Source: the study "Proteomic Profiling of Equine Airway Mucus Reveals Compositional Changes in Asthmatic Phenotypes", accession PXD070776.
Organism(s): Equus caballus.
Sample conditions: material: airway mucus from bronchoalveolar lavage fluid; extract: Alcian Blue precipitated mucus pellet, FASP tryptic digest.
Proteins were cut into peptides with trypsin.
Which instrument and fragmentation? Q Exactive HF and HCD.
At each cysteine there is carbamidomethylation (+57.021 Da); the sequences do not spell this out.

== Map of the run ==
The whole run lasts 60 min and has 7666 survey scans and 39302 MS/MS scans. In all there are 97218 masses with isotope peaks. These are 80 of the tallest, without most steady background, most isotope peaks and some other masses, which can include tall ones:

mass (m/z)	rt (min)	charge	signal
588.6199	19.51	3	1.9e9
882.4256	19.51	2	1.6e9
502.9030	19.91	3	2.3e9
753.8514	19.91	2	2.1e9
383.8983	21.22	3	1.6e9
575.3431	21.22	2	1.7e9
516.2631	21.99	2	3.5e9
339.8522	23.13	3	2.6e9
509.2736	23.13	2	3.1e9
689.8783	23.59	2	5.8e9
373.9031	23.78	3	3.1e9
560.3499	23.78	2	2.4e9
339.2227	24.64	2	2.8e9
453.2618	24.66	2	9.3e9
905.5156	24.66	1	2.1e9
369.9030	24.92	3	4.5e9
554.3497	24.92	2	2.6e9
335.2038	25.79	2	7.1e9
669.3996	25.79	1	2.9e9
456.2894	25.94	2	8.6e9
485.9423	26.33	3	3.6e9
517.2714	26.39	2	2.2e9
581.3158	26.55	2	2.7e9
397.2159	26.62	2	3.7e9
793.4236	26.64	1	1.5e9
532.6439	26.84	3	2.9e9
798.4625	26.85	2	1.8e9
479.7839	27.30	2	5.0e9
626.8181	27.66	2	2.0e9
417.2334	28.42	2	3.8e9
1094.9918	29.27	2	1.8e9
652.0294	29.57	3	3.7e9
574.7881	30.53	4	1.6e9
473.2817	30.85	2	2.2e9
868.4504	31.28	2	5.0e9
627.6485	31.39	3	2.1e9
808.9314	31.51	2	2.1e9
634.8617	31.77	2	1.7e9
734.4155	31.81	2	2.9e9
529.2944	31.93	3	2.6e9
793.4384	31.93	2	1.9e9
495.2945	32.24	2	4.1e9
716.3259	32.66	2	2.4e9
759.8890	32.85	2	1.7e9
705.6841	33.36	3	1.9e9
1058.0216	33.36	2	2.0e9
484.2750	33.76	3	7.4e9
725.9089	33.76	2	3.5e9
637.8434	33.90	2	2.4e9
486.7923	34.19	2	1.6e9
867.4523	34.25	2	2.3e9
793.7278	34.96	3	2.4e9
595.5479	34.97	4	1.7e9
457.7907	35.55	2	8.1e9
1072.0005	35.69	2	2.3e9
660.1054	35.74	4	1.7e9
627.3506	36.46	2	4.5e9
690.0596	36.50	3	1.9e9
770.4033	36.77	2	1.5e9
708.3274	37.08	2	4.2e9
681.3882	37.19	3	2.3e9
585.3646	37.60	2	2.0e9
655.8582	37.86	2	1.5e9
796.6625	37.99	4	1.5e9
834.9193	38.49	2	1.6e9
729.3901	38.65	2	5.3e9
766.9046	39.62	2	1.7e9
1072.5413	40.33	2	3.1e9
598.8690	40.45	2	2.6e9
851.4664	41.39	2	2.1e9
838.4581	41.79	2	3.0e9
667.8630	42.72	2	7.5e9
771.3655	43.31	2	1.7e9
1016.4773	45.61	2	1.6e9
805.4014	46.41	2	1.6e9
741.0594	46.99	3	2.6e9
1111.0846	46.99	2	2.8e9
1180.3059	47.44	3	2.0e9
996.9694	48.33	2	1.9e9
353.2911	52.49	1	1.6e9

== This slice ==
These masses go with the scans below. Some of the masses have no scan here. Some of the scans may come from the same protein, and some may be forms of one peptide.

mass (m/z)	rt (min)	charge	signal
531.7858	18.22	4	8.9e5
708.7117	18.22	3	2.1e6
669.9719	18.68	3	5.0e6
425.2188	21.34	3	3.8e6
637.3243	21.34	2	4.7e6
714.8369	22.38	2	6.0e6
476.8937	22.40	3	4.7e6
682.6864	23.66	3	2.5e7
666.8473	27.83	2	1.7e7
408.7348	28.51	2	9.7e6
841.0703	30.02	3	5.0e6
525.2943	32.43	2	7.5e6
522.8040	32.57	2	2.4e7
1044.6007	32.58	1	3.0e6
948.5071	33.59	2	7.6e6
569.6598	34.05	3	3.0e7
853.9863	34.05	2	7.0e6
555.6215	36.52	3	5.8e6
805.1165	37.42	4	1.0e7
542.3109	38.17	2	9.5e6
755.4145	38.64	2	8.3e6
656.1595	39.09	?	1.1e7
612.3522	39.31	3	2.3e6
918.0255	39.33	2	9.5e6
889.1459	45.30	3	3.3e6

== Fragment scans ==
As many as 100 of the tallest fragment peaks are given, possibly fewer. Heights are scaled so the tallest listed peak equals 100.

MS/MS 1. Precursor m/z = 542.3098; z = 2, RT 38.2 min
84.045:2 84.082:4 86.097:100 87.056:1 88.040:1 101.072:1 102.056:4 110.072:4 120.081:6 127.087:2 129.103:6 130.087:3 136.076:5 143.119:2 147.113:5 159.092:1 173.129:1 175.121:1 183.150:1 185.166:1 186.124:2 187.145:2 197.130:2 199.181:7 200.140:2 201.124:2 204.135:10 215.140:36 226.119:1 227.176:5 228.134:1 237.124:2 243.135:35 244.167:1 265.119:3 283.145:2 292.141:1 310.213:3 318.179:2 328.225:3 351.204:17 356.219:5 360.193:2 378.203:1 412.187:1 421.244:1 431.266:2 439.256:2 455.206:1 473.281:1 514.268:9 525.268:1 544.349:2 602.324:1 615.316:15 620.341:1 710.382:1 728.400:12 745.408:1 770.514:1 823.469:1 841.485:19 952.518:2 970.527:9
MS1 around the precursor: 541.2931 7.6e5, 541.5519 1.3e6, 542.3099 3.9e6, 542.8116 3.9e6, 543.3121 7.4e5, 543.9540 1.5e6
Sequence: IELLTYFGK (0.99)
Protein: 2',3'-cyclic-nucleotide 3'-phosphodiesterase (CNP, A0A5F5PLR4)
Assignments:
147.113,y(1)
204.135,y(2)
351.204,y(3)
514.268,y(4)
615.316,y(5)
728.400,y(6)
841.485,y(7)
421.244,y(7)²⁺
970.527,y(8)
243.135,b(2)
356.219,b(3)
129.103,y(1)-H2O
130.087,y(1)-NH3
186.124,y(2)-H2O
823.469,y(7)-H2O
952.518,y(8)-H2O
215.140,a(2)
328.225,a(3)
199.181,internal LL-CO
227.176,internal LL
237.124,internal TY-CO
265.119,internal TY
360.193,internal LTY-H2O
378.203,internal LTY
412.187,internal TYF
84.045,E-H2O immonium
84.082,K-NH3 immonium
86.097,L/I immonium
102.056,E immonium
120.081,F immonium
136.076,Y immonium

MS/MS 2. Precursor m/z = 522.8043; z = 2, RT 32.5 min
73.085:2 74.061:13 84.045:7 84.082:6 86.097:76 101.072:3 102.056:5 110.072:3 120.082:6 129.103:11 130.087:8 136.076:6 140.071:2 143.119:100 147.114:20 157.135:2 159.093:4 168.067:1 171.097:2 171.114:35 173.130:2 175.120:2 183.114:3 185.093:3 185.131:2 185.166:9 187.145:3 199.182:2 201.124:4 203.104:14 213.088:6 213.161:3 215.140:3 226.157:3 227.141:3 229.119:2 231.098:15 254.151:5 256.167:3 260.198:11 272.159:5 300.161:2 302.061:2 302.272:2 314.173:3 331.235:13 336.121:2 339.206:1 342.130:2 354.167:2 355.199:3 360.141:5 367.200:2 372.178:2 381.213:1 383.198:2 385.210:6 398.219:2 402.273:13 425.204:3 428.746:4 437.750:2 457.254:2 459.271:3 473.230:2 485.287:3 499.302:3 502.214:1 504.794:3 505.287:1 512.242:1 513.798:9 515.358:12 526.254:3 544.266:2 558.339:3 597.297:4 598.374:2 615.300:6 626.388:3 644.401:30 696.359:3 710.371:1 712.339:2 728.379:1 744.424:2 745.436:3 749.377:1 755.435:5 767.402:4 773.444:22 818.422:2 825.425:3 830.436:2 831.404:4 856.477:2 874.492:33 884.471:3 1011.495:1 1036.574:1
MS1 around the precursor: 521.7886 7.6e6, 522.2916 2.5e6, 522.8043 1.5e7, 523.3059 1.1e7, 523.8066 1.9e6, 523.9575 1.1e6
Sequence: GLTEELAALK (0.99)
Protein: Estradiol 17-beta-dehydrogenase 11 (A0A9R1SEY9)
Assignments:
147.114,y(1)
260.198,y(2)
331.235,y(3)
402.273,y(4)
515.358,y(5)
644.401,y(6)
773.444,y(7)
874.492,y(8)
437.750,y(8)²⁺
171.114,b(2)
272.159,b(3)
129.103,y(1)-H2O
130.087,y(1)-NH3
626.388,y(6)-H2O
755.435,y(7)-H2O
856.477,y(8)-H2O
428.746,y(8)-H2O²⁺
485.287,y(9)-H2O²⁺
254.151,b(3)-H2O
383.198,b(4)-H2O
512.242,b(5)-H2O
696.359,b(7)-H2O
767.402,b(8)-H2O
143.119,a(2)
513.798,precursor-H2O²⁺
157.135,internal LA-CO
185.131,internal LA
187.145,internal LT-CO
203.104,internal TE-CO
213.088,internal TE-H2O
215.140,internal LT
231.098,internal TE
256.167,internal LAA
314.173,internal ELA
342.130,internal TEE-H2O
354.167,internal EEL-H2O
360.141,internal TEE
372.178,internal EEL
385.210,internal ELAA
473.230,internal LTEE
74.061,T immonium
84.045,E-H2O immonium
84.082,K-NH3 immonium
86.097,L/I immonium
102.056,E immonium

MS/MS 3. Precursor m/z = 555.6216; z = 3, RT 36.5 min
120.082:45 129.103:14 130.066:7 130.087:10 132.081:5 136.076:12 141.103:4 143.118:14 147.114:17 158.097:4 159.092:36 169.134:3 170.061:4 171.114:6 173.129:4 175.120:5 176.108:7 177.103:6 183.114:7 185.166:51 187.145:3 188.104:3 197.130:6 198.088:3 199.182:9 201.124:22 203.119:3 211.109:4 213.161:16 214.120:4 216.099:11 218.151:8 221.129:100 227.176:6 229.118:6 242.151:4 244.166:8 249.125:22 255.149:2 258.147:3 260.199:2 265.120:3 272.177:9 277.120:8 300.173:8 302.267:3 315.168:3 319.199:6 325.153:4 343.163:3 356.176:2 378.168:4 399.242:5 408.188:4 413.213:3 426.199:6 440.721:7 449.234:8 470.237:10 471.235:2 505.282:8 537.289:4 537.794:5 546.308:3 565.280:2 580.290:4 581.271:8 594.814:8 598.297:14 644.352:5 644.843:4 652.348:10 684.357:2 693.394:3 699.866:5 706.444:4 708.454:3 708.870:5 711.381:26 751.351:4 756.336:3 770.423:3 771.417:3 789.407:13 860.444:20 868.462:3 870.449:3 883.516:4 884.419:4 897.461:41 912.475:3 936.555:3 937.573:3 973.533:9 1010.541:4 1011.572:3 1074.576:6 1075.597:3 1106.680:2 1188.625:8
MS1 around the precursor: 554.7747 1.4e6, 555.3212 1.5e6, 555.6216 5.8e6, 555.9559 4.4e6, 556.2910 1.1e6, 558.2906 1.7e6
Sequence: TFEVNTLAHFWTAK (0.99)
Protein: Estradiol 17-beta-dehydrogenase 11 (A0A9R1SEY9)
Assignments:
147.114,y(1)
218.151,y(2)
319.199,y(3)
505.282,y(4)
652.348,y(5)
789.407,y(6)
860.444,y(7)
973.533,y(8)
1074.576,y(9)
537.794,y(9)²⁺
1188.625,y(10)
594.814,y(10)²⁺
644.352,y(11)²⁺
708.870,y(12)²⁺
249.125,b(2)
378.168,b(3)
129.103,y(1)-H2O
130.087,y(1)-NH3
201.124,y(2)-NH3
699.866,y(12)-H2O²⁺
221.129,a(2)
188.104,internal NT-CO
198.088,internal NT-H2O
211.109,internal EV-H2O
214.120,internal VN
216.099,internal NT
229.118,internal EV
277.120,internal FE
315.168,internal VNT
325.153,internal EVN-H2O
343.163,internal EVN
356.176,internal AHF
120.082,F immonium
159.092,W immonium

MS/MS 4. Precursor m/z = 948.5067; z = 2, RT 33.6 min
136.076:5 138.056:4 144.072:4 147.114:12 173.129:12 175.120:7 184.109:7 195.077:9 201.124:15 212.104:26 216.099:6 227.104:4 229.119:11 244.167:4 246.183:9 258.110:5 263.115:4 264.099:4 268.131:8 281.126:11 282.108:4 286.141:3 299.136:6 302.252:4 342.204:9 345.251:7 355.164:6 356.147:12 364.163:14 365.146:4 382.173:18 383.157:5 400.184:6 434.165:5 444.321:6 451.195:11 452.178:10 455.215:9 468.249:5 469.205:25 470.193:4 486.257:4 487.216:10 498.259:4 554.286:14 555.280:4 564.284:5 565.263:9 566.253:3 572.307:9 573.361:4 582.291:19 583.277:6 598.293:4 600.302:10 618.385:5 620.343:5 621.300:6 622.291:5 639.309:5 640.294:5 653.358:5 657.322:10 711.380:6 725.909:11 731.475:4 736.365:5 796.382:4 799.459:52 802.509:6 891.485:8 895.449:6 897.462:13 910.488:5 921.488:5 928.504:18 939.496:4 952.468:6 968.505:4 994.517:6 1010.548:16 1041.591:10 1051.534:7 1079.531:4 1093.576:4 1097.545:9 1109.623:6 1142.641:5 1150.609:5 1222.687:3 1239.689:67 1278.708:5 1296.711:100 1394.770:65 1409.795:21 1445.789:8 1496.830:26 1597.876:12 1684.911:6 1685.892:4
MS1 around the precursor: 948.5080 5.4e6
Sequence: NPSTSLGPTLEPEEVVVK (0.99)
Protein: Estradiol 17-beta-dehydrogenase 11 (A0A9R1SEY9)
Assignments:
147.114,y(1)
246.183,y(2)
345.251,y(3)
444.321,y(4)
573.361,y(5)
799.459,y(7)
928.504,y(8)
1041.591,y(9)
1142.641,y(10)
1239.689,y(11)
620.343,y(11)²⁺
1296.711,y(12)
1409.795,y(13)
1496.830,y(14)
1597.876,y(15)
1684.911,y(16)
891.485,y(17)²⁺
212.104,b(2)
299.136,b(3)
400.184,b(4)
487.216,b(5)
600.302,b(6)
657.322,b(7)
968.505,b(10)
1097.545,b(11)
910.488,y(8)-H2O
1278.708,y(12)-H2O
195.077,b(2)-NH3
281.126,b(3)-H2O
282.108,b(3)-NH3
382.173,b(4)-H2O
383.157,b(4)-NH3
469.205,b(5)-H2O
470.193,b(5)-NH3
582.291,b(6)-H2O
583.277,b(6)-NH3
639.309,b(7)-H2O
640.294,b(7)-NH3
736.365,b(8)-H2O
184.109,a(2)
572.307,a(6)
939.496,precursor-H2O²⁺
173.129,internal SL-CO
201.124,internal SL
227.104,internal EP
229.119,internal EV
268.131,internal PST-H2O
286.141,internal PST
356.147,internal EPE
455.215,internal PEEV
486.257,internal PSTSL
554.286,internal PEEVV
653.358,internal PEEVVV

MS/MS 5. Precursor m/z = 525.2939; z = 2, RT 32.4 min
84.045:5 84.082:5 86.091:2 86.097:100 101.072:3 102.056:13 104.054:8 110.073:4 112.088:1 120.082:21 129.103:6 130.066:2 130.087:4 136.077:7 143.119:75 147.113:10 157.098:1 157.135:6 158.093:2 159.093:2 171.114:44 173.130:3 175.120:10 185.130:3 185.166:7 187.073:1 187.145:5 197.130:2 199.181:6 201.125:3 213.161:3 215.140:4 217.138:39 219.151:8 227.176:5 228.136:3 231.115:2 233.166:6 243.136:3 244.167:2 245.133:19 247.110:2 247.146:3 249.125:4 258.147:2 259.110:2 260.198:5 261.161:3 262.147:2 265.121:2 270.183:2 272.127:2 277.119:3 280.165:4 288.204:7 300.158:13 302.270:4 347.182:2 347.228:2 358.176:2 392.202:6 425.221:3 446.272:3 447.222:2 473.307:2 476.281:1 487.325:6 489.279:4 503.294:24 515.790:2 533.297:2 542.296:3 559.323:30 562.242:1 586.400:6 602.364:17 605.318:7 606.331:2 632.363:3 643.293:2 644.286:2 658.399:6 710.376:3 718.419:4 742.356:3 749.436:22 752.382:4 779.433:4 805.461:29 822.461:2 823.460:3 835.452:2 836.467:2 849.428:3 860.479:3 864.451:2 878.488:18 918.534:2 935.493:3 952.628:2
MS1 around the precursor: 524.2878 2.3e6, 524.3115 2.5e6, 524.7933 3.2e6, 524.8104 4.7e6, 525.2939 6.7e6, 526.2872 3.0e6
Sequence: MIFVPSSIR (0.90)
Protein: Estradiol 17-beta-dehydrogenase 11 (A0A9R1SEY9)
Assignments:
175.120,y(1)
288.204,y(2)
559.323,y(5)
280.165,y(5)²⁺
658.399,y(6)
805.461,y(7)
245.133,b(2)
392.202,b(3)
158.093,y(1)-NH3
542.296,y(5)-NH3
217.138,a(2)
272.127,internal PSS
86.097,L/I immonium
104.054,M immonium
112.088,R-NH3 immonium
120.082,F immonium

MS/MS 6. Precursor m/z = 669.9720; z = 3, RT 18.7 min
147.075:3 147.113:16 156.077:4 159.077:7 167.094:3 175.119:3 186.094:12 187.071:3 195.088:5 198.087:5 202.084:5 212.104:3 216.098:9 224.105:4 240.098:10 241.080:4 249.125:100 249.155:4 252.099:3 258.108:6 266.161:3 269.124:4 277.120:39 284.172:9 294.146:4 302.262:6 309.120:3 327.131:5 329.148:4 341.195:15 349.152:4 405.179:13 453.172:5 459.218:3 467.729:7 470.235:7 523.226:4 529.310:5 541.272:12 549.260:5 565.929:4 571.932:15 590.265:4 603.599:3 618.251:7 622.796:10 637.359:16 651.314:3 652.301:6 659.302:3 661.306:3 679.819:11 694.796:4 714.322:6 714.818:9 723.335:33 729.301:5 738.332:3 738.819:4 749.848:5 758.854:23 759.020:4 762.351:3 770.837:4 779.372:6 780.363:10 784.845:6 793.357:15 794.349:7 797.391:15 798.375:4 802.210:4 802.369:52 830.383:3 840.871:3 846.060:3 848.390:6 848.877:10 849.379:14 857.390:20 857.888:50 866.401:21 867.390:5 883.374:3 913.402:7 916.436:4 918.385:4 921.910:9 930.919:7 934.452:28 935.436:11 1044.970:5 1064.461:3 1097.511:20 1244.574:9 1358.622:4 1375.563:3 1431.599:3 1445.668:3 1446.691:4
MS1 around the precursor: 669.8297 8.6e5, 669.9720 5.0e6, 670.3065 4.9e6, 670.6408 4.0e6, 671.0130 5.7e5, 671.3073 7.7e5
Sequence: FEQSASNFYHQQAEGHK (0.99)
Protein: Bridging integrator 2 (BIN2, F6XI92)
Assignments:
147.113,y(1)
284.172,y(2)
341.195,y(3)
470.235,y(4)
541.272,y(5)
797.391,y(7)
934.452,y(8)
467.729,y(8)²⁺
1097.511,y(9)
549.260,y(9)²⁺
1244.574,y(10)
622.796,y(10)²⁺
1358.622,y(11)
679.819,y(11)²⁺
1445.668,y(12)
723.335,y(12)²⁺
758.854,y(13)²⁺
802.369,y(14)²⁺
866.401,y(15)²⁺
930.919,y(16)²⁺
277.120,b(2)
405.179,b(3)
266.161,y(2)-H2O
651.314,y(6)-H2O
652.301,y(6)-NH3
779.372,y(7)-H2O
780.363,y(7)-NH3
916.436,y(8)-H2O
459.218,y(8)-NH3²⁺
714.322,y(12)-H2O²⁺
714.818,y(12)-NH3²⁺
749.848,y(13)-H2O²⁺
793.357,y(14)-H2O²⁺
857.390,y(15)-H2O²⁺
857.888,y(15)-NH3²⁺
921.910,y(16)-H2O²⁺
249.125,a(2)
159.077,internal SA
167.094,internal GH-CO
187.071,internal EG
195.088,internal GH
198.087,internal QS-H2O
202.084,internal SN
216.098,internal QS
240.098,internal EQ-H2O
258.108,internal EQ
329.148,internal QAE
349.152,internal SNF

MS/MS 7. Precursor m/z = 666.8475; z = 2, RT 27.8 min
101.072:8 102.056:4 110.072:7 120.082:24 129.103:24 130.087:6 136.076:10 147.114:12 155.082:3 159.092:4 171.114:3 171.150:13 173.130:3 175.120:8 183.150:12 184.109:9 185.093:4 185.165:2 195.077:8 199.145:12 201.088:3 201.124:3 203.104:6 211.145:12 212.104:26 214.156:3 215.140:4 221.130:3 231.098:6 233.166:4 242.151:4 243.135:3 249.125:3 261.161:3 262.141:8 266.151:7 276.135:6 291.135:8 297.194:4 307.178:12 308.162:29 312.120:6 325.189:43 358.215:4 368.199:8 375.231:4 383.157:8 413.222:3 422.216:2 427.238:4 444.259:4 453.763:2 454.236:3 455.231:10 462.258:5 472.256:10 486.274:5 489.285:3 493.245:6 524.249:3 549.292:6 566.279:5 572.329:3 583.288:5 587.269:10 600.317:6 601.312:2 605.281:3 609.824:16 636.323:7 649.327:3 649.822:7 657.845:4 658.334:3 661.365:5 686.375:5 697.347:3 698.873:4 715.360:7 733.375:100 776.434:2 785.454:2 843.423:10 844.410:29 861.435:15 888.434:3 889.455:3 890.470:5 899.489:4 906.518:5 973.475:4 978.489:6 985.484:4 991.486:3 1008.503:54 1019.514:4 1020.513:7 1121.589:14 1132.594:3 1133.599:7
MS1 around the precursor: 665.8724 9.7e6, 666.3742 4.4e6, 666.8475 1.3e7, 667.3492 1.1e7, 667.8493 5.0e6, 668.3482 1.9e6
Sequence: NPLFQPSSSLDK (0.99)
Protein: Hydroxyacyl-coenzyme A dehydrogenase, mitochondrial (HADH, A0A9L0SG04)
Assignments:
147.114,y(1)
262.141,y(2)
462.258,y(4)
549.292,y(5)
636.323,y(6)
733.375,y(7)
861.435,y(8)
1008.503,y(9)
1121.589,y(10)
609.824,y(11)²⁺
212.104,b(2)
325.189,b(3)
472.256,b(4)
600.317,b(5)
129.103,y(1)-H2O
130.087,y(1)-NH3
715.360,y(7)-H2O
843.423,y(8)-H2O
844.410,y(8)-NH3
422.216,y(8)-H2O²⁺
991.486,y(9)-NH3
601.312,y(11)-NH3²⁺
195.077,b(2)-NH3
307.178,b(3)-H2O
308.162,b(3)-NH3
455.231,b(4)-NH3
583.288,b(5)-NH3
184.109,a(2)
297.194,a(3)
444.259,a(4)
657.845,precursor-H2O²⁺
658.334,precursor-NH3²⁺
173.130,internal SL-CO
183.150,internal PL-CO
185.093,internal PS
201.124,internal SL
211.145,internal PL
233.166,internal LF-CO
261.161,internal LF
276.135,internal FQ
358.215,internal PLF
486.274,internal PLFQ
587.269,internal PSSSLD
101.072,Q immonium
120.082,F immonium

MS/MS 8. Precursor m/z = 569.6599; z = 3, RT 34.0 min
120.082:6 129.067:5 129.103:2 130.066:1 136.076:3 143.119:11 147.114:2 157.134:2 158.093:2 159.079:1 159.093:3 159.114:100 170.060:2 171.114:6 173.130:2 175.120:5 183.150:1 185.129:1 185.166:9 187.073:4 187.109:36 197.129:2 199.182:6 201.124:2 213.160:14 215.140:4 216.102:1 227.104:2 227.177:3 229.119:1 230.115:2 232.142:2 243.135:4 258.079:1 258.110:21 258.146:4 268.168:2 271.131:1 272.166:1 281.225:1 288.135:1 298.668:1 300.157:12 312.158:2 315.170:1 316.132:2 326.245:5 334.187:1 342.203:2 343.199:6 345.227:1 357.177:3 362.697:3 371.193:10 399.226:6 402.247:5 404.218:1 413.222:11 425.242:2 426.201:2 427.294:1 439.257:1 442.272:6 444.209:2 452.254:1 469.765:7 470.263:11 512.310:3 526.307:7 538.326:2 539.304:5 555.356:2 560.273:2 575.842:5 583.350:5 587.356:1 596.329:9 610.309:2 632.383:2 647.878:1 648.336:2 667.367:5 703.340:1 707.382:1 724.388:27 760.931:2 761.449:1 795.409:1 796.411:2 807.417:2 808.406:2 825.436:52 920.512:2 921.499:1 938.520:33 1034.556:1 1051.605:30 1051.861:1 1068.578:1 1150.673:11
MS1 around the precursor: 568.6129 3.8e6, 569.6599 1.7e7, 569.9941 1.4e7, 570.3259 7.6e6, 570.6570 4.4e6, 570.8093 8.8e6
Sequence: SVAGEIVLITGAGHGLGR (0.85); else SVAGEIVLITGAGHGIGR (0.10)
Protein: Estradiol 17-beta-dehydrogenase 11 (A0A9R1SEY9)
Assignments for the first candidate:
175.120,y(1)
232.142,y(2)
345.227,y(3)
402.247,y(4)
539.304,y(5)
596.329,y(6)
298.668,y(6)²⁺
667.367,y(7)
334.187,y(7)²⁺
724.388,y(8)
362.697,y(8)²⁺
825.436,y(9)
413.222,y(9)²⁺
938.520,y(10)
469.765,y(10)²⁺
1051.605,y(11)
526.307,y(11)²⁺
1150.673,y(12)
575.842,y(12)²⁺
632.383,y(13)²⁺
760.931,y(16)²⁺
187.109,b(2)
258.146,b(3)
315.170,b(4)
444.209,b(5)
158.093,y(1)-NH3
808.406,y(9)-NH3
404.218,y(9)-H2O²⁺
920.512,y(10)-H2O
921.499,y(10)-NH3
426.201,b(5)-H2O
159.114,a(2)
129.067,internal AG
143.119,internal VA-CO
171.114,internal VA
185.166,internal IV-CO
187.073,internal GE
197.129,internal IT-H2O
199.182,internal LI-CO
213.160,internal IV
215.140,internal IT
227.177,internal LI
230.115,internal TGA
243.135,internal EI
258.110,internal AGE
300.157,internal GEI
326.245,internal IVL
342.203,internal EIV
343.199,internal ITGA
357.177,internal VAGE
371.193,internal AGEI
399.226,internal GEIV
427.294,internal VLIT

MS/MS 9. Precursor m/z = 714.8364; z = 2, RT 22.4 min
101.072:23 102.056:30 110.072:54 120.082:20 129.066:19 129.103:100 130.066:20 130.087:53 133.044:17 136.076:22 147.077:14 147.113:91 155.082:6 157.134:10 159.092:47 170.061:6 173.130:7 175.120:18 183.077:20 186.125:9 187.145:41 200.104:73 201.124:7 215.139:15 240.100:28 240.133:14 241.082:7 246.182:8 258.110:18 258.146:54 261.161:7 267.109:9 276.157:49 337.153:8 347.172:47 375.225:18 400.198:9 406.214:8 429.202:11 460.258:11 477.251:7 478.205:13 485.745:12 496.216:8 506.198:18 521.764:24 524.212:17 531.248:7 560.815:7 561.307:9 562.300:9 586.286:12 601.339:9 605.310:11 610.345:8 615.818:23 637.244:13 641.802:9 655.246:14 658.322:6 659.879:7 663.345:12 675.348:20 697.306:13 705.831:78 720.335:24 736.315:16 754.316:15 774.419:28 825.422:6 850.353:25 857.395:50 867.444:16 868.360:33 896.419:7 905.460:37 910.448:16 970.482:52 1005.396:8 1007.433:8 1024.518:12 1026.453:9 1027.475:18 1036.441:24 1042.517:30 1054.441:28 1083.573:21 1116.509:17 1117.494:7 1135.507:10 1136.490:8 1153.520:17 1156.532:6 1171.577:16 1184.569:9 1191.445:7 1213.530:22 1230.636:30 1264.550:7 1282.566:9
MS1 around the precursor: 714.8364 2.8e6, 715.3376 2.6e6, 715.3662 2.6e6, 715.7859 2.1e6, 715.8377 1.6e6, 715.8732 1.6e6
Sequence: EQEHMVNWVEK (0.99)
Protein: ATP synthase subunit b (ATP5PB, A0A9L0TAR1)
Assignments:
147.113,y(1)
276.157,y(2)
375.225,y(3)
561.307,y(4)
675.348,y(5)
774.419,y(6)
905.460,y(7)
1042.517,y(8)
521.764,y(8)²⁺
1171.577,y(9)
586.286,y(9)²⁺
258.110,b(2)
524.212,b(4)
655.246,b(5)
754.316,b(6)
868.360,b(7)
1054.441,b(8)
1153.520,b(9)
1282.566,b(10)
129.103,y(1)-H2O
130.087,y(1)-NH3
258.146,y(2)-H2O
658.322,y(5)-NH3
1024.518,y(8)-H2O
641.802,y(10)-NH3²⁺
240.100,b(2)-H2O
241.082,b(2)-NH3
506.198,b(4)-H2O
637.244,b(5)-H2O
736.315,b(6)-H2O
850.353,b(7)-H2O
1036.441,b(8)-H2O
1135.507,b(9)-H2O
1136.490,b(9)-NH3
1264.550,b(10)-H2O
102.056,a(1)
496.216,a(4)
1026.453,a(8)
705.831,precursor-H2O²⁺
267.109,internal EH
400.198,internal VNW
101.072,Q immonium
110.072,H immonium
159.092,W immonium

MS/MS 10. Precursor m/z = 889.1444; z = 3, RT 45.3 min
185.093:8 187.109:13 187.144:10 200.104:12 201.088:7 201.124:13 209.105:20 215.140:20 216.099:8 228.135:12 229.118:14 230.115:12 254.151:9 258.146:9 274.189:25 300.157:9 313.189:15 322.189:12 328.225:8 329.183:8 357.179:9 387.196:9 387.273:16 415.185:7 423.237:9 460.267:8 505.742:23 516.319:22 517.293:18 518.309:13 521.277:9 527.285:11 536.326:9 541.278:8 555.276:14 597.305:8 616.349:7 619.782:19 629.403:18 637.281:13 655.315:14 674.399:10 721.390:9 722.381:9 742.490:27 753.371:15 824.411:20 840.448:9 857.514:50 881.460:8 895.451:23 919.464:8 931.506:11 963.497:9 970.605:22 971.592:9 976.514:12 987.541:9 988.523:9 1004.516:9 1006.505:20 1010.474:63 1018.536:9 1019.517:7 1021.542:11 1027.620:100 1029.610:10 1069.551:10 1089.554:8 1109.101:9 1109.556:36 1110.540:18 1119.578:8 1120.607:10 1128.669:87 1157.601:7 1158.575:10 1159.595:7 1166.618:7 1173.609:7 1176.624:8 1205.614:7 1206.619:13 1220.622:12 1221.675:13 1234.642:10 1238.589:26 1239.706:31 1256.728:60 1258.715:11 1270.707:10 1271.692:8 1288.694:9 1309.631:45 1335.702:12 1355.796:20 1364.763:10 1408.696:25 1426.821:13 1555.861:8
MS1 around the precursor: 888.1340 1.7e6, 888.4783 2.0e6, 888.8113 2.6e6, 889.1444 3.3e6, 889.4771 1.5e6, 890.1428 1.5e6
Sequence: AHITLGCAADVEAVQTGIDLLEIVR via the M+1 peak (0.99)
Protein: 2',3'-cyclic-nucleotide 3'-phosphodiesterase (CNP, A0A5F5PLR4)
Assignments:
274.189,y(2)
387.273,y(3)
516.319,y(4)
629.403,y(5)
742.490,y(6)
857.514,y(7)
970.605,y(8)
1027.620,y(9)
1128.669,y(10)
1256.728,y(11)
1355.796,y(12)
1426.821,y(13)
1555.861,y(14)
209.105,b(2)
322.189,b(3)
423.237,b(4)
536.326,b(5)
753.371,b(7)
824.411,b(8)
895.451,b(9)
1010.474,b(10)
505.742,b(10)²⁺
1109.556,b(11)
555.276,b(11)²⁺
1238.589,b(12)
1309.631,b(13)
655.315,b(13)²⁺
1408.696,b(14)
1239.706,y(11)-NH3
1288.694,y(24)-NH3²⁺
518.309,b(5)-H2O
187.144,internal IT-CO
201.088,internal EA
201.124,internal VE-CO
215.140,internal IT
228.135,internal VQ
229.118,internal VE
230.115,internal QT
300.157,internal VEA
328.225,internal ITL
329.183,internal VQT
357.179,internal AADV
415.185,internal ADVE

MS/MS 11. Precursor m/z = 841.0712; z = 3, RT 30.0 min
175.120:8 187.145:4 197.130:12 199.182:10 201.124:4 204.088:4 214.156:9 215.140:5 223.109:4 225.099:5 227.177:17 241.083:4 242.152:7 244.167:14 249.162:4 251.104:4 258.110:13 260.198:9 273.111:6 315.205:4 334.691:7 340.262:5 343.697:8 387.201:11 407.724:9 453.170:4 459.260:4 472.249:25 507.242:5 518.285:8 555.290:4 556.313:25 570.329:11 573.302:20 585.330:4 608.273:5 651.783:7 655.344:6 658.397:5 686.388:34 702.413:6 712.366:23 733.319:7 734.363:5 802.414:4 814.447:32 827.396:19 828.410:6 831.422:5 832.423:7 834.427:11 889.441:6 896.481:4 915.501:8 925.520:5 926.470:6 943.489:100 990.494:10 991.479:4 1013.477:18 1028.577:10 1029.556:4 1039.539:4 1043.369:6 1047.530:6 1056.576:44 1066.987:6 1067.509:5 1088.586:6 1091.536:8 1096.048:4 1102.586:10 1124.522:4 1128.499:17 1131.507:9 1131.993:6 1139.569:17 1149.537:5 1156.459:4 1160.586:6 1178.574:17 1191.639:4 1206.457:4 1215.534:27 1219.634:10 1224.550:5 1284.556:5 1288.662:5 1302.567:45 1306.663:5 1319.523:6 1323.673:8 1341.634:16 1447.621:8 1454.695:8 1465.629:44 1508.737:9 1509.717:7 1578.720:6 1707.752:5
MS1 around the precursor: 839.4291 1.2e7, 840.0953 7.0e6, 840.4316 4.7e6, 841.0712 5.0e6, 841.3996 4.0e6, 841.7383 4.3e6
Sequence: RVSETLQEIYSSDWDGHEELK (0.99)
Protein: Bridging integrator 2 (BIN2, F6XI92)
Assignments:
260.198,y(2)
518.285,y(4)
655.344,y(5)
712.366,y(6)
827.396,y(7)
1013.477,y(8)
507.242,y(8)²⁺
1128.499,y(9)
1215.534,y(10)
608.273,y(10)²⁺
1302.567,y(11)
651.783,y(11)²⁺
1465.629,y(12)
733.319,y(12)²⁺
1578.720,y(13)
1707.752,y(14)
472.249,b(4)
573.302,b(5)
686.388,b(6)
343.697,b(6)²⁺
814.447,b(7)
407.724,b(7)²⁺
943.489,b(8)
1056.576,b(9)
1219.634,b(10)
1306.663,b(11)
1508.737,b(13)
1066.987,b(18)²⁺
1131.507,b(19)²⁺
1284.556,y(11)-H2O
1447.621,y(12)-H2O
1124.522,y(19)-H2O²⁺
555.290,b(5)-H2O
334.691,b(6)-H2O²⁺
926.470,b(8)-NH3
1039.539,b(9)-NH3
1288.662,b(11)-H2O
1028.577,a(9)
1191.639,a(10)
187.145,internal TL-CO
197.130,internal TL-H2O
214.156,internal LQ-CO
215.140,internal TL
223.109,internal YS-CO
242.152,internal LQ
251.104,internal YS
258.110,internal QE

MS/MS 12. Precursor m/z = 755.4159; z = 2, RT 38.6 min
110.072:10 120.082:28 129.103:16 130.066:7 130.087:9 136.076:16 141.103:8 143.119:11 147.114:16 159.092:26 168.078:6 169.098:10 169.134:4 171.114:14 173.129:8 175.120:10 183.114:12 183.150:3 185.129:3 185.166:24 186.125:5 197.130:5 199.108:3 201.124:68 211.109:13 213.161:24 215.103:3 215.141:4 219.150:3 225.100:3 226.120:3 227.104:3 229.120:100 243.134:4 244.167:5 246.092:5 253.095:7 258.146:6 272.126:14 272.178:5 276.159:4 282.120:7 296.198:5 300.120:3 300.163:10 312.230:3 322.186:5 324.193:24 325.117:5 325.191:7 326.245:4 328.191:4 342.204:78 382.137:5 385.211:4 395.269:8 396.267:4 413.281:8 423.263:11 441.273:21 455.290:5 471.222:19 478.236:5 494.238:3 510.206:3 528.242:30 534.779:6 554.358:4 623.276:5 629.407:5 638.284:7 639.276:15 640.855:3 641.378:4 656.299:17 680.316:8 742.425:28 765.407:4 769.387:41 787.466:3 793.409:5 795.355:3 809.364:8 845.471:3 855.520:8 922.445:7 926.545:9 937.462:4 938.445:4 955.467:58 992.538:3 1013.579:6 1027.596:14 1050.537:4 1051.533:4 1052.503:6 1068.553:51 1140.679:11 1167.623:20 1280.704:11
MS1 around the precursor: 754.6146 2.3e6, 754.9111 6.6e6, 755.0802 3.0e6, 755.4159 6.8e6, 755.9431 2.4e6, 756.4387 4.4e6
Sequence: LDLVIHWVTQER via the M+1 peak (0.30); else LDLVIWHVTQER via the M+1 peak (0.10)
Protein: Clathrin heavy chain linker domain-containing protein 1 (CLHC1, A0A5F5PLY1), if the peptide is right
Assignments for the first candidate:
175.120,y(1)
955.467,y(7)
478.236,y(7)²⁺
1068.553,y(8)
534.779,y(8)²⁺
1167.623,y(9)
1280.704,y(10)
640.855,y(10)²⁺
229.120,b(2)
342.204,b(3)
441.273,b(4)
554.358,b(5)
937.462,y(7)-H2O
938.445,y(7)-NH3
1050.537,y(8)-H2O
1051.533,y(8)-NH3
211.109,b(2)-H2O
324.193,b(3)-H2O
423.263,b(4)-H2O
201.124,a(2)
185.166,internal LV-CO
213.161,internal LV
326.245,internal LVI
110.072,H immonium
159.092,W immonium

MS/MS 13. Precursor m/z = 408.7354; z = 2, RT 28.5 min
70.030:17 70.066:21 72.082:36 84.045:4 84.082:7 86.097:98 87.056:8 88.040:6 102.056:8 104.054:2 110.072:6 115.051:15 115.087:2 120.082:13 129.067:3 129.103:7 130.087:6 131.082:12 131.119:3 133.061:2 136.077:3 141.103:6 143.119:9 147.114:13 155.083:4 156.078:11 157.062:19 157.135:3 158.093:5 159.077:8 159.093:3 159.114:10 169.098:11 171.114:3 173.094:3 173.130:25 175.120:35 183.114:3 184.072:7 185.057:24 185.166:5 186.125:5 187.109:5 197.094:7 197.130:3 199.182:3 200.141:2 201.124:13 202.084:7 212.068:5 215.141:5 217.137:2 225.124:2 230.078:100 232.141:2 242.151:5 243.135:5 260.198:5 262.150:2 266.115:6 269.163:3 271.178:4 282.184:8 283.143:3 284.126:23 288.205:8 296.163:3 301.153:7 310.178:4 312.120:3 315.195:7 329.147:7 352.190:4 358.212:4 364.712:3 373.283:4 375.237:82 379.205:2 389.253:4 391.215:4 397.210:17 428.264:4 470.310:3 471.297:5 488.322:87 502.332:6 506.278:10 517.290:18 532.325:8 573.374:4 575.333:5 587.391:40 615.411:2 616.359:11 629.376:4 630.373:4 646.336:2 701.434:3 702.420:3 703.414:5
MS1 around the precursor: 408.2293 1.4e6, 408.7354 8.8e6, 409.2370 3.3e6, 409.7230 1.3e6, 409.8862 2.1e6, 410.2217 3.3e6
Sequence: DNVLISR (0.55)
Assignments:
175.120,y(1)
262.150,y(2)
375.237,y(3)
488.322,y(4)
587.391,y(5)
701.434,y(6)
230.078,b(2)
329.147,b(3)
158.093,y(1)-NH3
358.212,y(3)-NH3
470.310,y(4)-H2O
471.297,y(4)-NH3
212.068,b(2)-H2O
312.120,b(3)-NH3
88.040,a(1)
202.084,a(2)
301.153,a(3)
173.130,internal IS-CO
183.114,internal IS-H2O
201.124,internal IS
72.082,V immonium
86.097,L/I immonium
87.056,N immonium

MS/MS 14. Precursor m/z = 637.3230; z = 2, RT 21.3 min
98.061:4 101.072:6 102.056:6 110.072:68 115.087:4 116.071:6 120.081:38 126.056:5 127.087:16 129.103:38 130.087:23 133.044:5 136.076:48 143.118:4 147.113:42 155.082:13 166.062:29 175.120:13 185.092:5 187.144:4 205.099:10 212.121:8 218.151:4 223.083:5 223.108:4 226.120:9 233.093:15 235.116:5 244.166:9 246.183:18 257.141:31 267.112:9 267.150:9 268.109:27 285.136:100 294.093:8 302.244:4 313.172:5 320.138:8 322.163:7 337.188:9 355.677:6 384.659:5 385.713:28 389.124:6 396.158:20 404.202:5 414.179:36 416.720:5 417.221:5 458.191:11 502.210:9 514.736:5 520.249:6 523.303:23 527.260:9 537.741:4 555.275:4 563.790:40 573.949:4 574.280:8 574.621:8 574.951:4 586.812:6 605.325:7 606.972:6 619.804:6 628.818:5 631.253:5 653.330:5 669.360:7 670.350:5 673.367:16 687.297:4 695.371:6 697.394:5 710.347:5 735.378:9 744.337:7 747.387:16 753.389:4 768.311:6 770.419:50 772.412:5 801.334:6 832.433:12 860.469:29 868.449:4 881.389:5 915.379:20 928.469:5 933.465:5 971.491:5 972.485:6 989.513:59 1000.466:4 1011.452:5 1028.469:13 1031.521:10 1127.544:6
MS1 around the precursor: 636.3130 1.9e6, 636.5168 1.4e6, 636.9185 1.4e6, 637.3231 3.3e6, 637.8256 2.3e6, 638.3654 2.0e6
Sequence: FHEICNNLVK (0.99)
Protein: ADP-ribosylation factor-like protein 6-interacting protein 1-like protein (K9K292)
Assignments:
147.113,y(1)
246.183,y(2)
747.387,y(6)
860.469,y(7)
989.513,y(8)
563.790,y(9)²⁺
285.136,b(2)
414.179,b(3)
527.260,b(4)
687.297,b(5)
801.334,b(6)
915.379,b(7)
458.191,b(7)²⁺
1028.469,b(8)
514.736,b(8)²⁺
1127.544,b(9)
129.103,y(1)-H2O
130.087,y(1)-NH3
971.491,y(8)-H2O
972.485,y(8)-NH3
555.275,y(9)-NH3²⁺
1011.452,b(8)-NH3
257.141,a(2)
1000.466,a(8)
628.818,precursor-NH3²⁺
267.112,internal HE
389.124,internal CNN
502.210,internal ICNN
102.056,E immonium
110.072,H immonium
120.081,F immonium
133.044,C(cam) immonium

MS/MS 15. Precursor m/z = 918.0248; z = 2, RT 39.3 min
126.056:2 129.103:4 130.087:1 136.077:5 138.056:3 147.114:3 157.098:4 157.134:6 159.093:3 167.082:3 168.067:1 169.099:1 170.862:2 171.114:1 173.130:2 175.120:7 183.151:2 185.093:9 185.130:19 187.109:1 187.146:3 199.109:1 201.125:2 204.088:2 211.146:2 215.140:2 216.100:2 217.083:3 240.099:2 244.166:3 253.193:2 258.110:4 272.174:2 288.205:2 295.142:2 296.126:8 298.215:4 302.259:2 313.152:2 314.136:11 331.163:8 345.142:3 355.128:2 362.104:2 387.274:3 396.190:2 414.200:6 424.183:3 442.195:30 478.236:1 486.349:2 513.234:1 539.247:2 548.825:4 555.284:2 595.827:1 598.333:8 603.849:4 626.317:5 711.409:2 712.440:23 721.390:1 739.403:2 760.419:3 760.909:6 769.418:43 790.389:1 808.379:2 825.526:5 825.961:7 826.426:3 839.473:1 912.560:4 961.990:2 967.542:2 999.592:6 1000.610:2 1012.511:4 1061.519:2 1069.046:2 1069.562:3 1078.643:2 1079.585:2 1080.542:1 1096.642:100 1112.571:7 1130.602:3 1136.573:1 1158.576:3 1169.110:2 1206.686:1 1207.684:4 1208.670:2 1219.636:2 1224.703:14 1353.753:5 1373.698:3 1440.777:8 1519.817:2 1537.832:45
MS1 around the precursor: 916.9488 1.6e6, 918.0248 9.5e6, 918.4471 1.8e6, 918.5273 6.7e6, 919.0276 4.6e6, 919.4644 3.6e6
Sequence: ALIPSEQPSSLPEVVLR (0.99)
Protein: Bridging integrator 2 (BIN2, F6XI92)
Assignments:
175.120,y(1)
288.205,y(2)
387.274,y(3)
712.440,y(6)
825.526,y(7)
912.560,y(8)
999.592,y(9)
1096.642,y(10)
548.825,y(10)²⁺
1224.703,y(11)
1353.753,y(12)
1440.777,y(13)
1537.832,y(14)
769.418,y(14)²⁺
825.961,y(15)²⁺
185.130,b(2)
298.215,b(3)
739.403,b(7)
1206.686,y(11)-H2O
1207.684,y(11)-NH3
603.849,y(11)-H2O²⁺
1519.817,y(14)-H2O
760.419,y(14)-H2O²⁺
760.909,y(14)-NH3²⁺
721.390,b(7)-H2O
157.134,a(2)
711.409,a(7)
157.098,internal PS-CO
167.082,internal PS-H2O
173.130,internal SL-CO
183.151,internal IP-CO
185.093,internal PS
201.125,internal SL
211.146,internal IP
217.083,internal SE
240.099,internal EQ-H2O
258.110,internal EQ
295.142,internal QPS-H2O
296.126,internal PSE-H2O
313.152,internal QPS
314.136,internal PSE
345.142,internal SEQ
442.195,internal PSEQ
539.247,internal PSEQP

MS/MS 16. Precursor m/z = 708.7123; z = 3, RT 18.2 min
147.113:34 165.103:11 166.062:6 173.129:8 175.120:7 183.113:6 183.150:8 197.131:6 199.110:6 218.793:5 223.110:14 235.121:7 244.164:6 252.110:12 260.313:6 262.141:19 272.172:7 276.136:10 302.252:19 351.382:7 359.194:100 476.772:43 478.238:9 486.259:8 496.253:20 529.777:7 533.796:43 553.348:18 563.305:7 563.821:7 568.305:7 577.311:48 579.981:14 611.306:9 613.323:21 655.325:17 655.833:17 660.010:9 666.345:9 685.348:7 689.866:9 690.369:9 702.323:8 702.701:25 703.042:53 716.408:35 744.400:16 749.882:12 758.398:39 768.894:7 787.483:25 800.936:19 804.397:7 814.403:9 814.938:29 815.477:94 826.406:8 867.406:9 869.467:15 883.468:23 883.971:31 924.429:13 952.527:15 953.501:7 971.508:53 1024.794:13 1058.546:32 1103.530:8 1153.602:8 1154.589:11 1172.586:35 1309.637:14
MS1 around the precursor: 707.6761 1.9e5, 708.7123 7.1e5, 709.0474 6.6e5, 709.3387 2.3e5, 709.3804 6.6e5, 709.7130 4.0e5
Sequence: RTPVVYVHNSPGAHLHPDK (0.99)
Protein: EGF-like domain-containing protein (A0A9L0TCU4)
Assignments:
147.113,y(1)
262.141,y(2)
359.194,y(3)
496.253,y(4)
971.508,y(9)
486.259,y(9)²⁺
1058.546,y(10)
529.777,y(10)²⁺
1172.586,y(11)
1309.637,y(12)
655.325,y(12)²⁺
553.348,b(5)
716.408,b(6)
815.477,b(7)
952.527,b(8)
476.772,b(8)²⁺
533.796,b(9)²⁺
1153.602,b(10)
577.311,b(10)²⁺
689.866,b(13)²⁺
758.398,b(14)²⁺
814.938,b(15)²⁺
883.468,b(16)²⁺
478.238,y(4)-H2O
953.501,y(9)-H2O
568.305,b(10)-H2O²⁺
749.882,b(14)-NH3²⁺
787.483,a(7)
702.701,precursor-H2O³⁺
703.042,precursor-NH3³⁺
197.131,internal PV
199.110,internal TP
235.121,internal HP
252.110,internal HN
613.323,internal PGAHLH
655.833,y(12)²⁺ isotope
690.369,b(13)²⁺ isotope
883.971,b(16)²⁺ isotope

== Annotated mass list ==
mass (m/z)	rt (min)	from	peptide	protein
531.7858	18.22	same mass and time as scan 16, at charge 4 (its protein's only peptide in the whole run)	RTPVVYVHNSPGAHLHPDK	EGF-like domain-containing protein (A0A9L0TCU4) (rests on one peptide)
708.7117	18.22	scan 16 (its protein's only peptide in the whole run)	RTPVVYVHNSPGAHLHPDK	EGF-like domain-containing protein (A0A9L0TCU4) (rests on one peptide)
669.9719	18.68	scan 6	FEQSASNFYHQQAEGHK	BIN2
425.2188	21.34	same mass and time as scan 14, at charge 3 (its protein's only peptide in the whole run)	FHEICNNLVK	ADP-ribosylation factor-like protein 6-interacting protein 1-like protein (K9K292) (rests on one peptide)
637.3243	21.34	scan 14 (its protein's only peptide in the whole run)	FHEICNNLVK	ADP-ribosylation factor-like protein 6-interacting protein 1-like protein (K9K292) (rests on one peptide)
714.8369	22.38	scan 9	EQEHMVNWVEK	ATP5PB
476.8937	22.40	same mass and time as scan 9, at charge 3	EQEHMVNWVEK	ATP5PB
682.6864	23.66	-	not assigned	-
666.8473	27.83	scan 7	NPLFQPSSSLDK	HADH
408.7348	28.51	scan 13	DNVLISR (uncertain)	-
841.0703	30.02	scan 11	RVSETLQEIYSSDWDGHEELK	BIN2
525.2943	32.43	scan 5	MIFVPSSIR	Estradiol 17-beta-dehydrogenase 11 (A0A9R1SEY9)
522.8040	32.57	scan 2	GLTEELAALK	Estradiol 17-beta-dehydrogenase 11 (A0A9R1SEY9)
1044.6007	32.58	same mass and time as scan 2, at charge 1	GLTEELAALK	Estradiol 17-beta-dehydrogenase 11 (A0A9R1SEY9)
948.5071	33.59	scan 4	NPSTSLGPTLEPEEVVVK	Estradiol 17-beta-dehydrogenase 11 (A0A9R1SEY9)
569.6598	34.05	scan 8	SVAGEIVLITGAGHGLGR	Estradiol 17-beta-dehydrogenase 11 (A0A9R1SEY9)
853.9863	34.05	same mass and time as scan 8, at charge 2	SVAGEIVLITGAGHGLGR	Estradiol 17-beta-dehydrogenase 11 (A0A9R1SEY9)
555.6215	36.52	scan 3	TFEVNTLAHFWTAK	Estradiol 17-beta-dehydrogenase 11 (A0A9R1SEY9)
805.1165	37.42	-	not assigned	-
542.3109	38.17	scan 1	IELLTYFGK	CNP
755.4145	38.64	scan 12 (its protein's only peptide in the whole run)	LDLVIHWVTQER via the M+1 peak (only a guess)	CLHC1, if the peptide is right (rests on one peptide)
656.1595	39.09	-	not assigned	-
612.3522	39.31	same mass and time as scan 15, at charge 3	ALIPSEQPSSLPEVVLR	BIN2
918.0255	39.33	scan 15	ALIPSEQPSSLPEVVLR	BIN2
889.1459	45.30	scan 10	AHITLGCAADVEAVQTGIDLLEIVR via the M+1 peak	CNP

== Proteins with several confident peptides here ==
- Scans 1 and 10: 2 peptides of 2',3'-cyclic-nucleotide 3'-phosphodiesterase (CNP, A0A5F5PLR4). These scans cover residues 267-275 and 360-384 of its 452 residues.
- Scans 2, 3, 4, 5 and 8: 5 peptides of Estradiol 17-beta-dehydrogenase 11 (A0A9R1SEY9). These scans cover residues 33-50, 140-153, 198-207, 228-245 and 256-264 of its 300 residues.
- Scans 6, 11 and 15: 3 peptides of Bridging integrator 2 (BIN2, F6XI92). These scans cover residues 247-263, 284-304 and 579-595 of its 770 residues.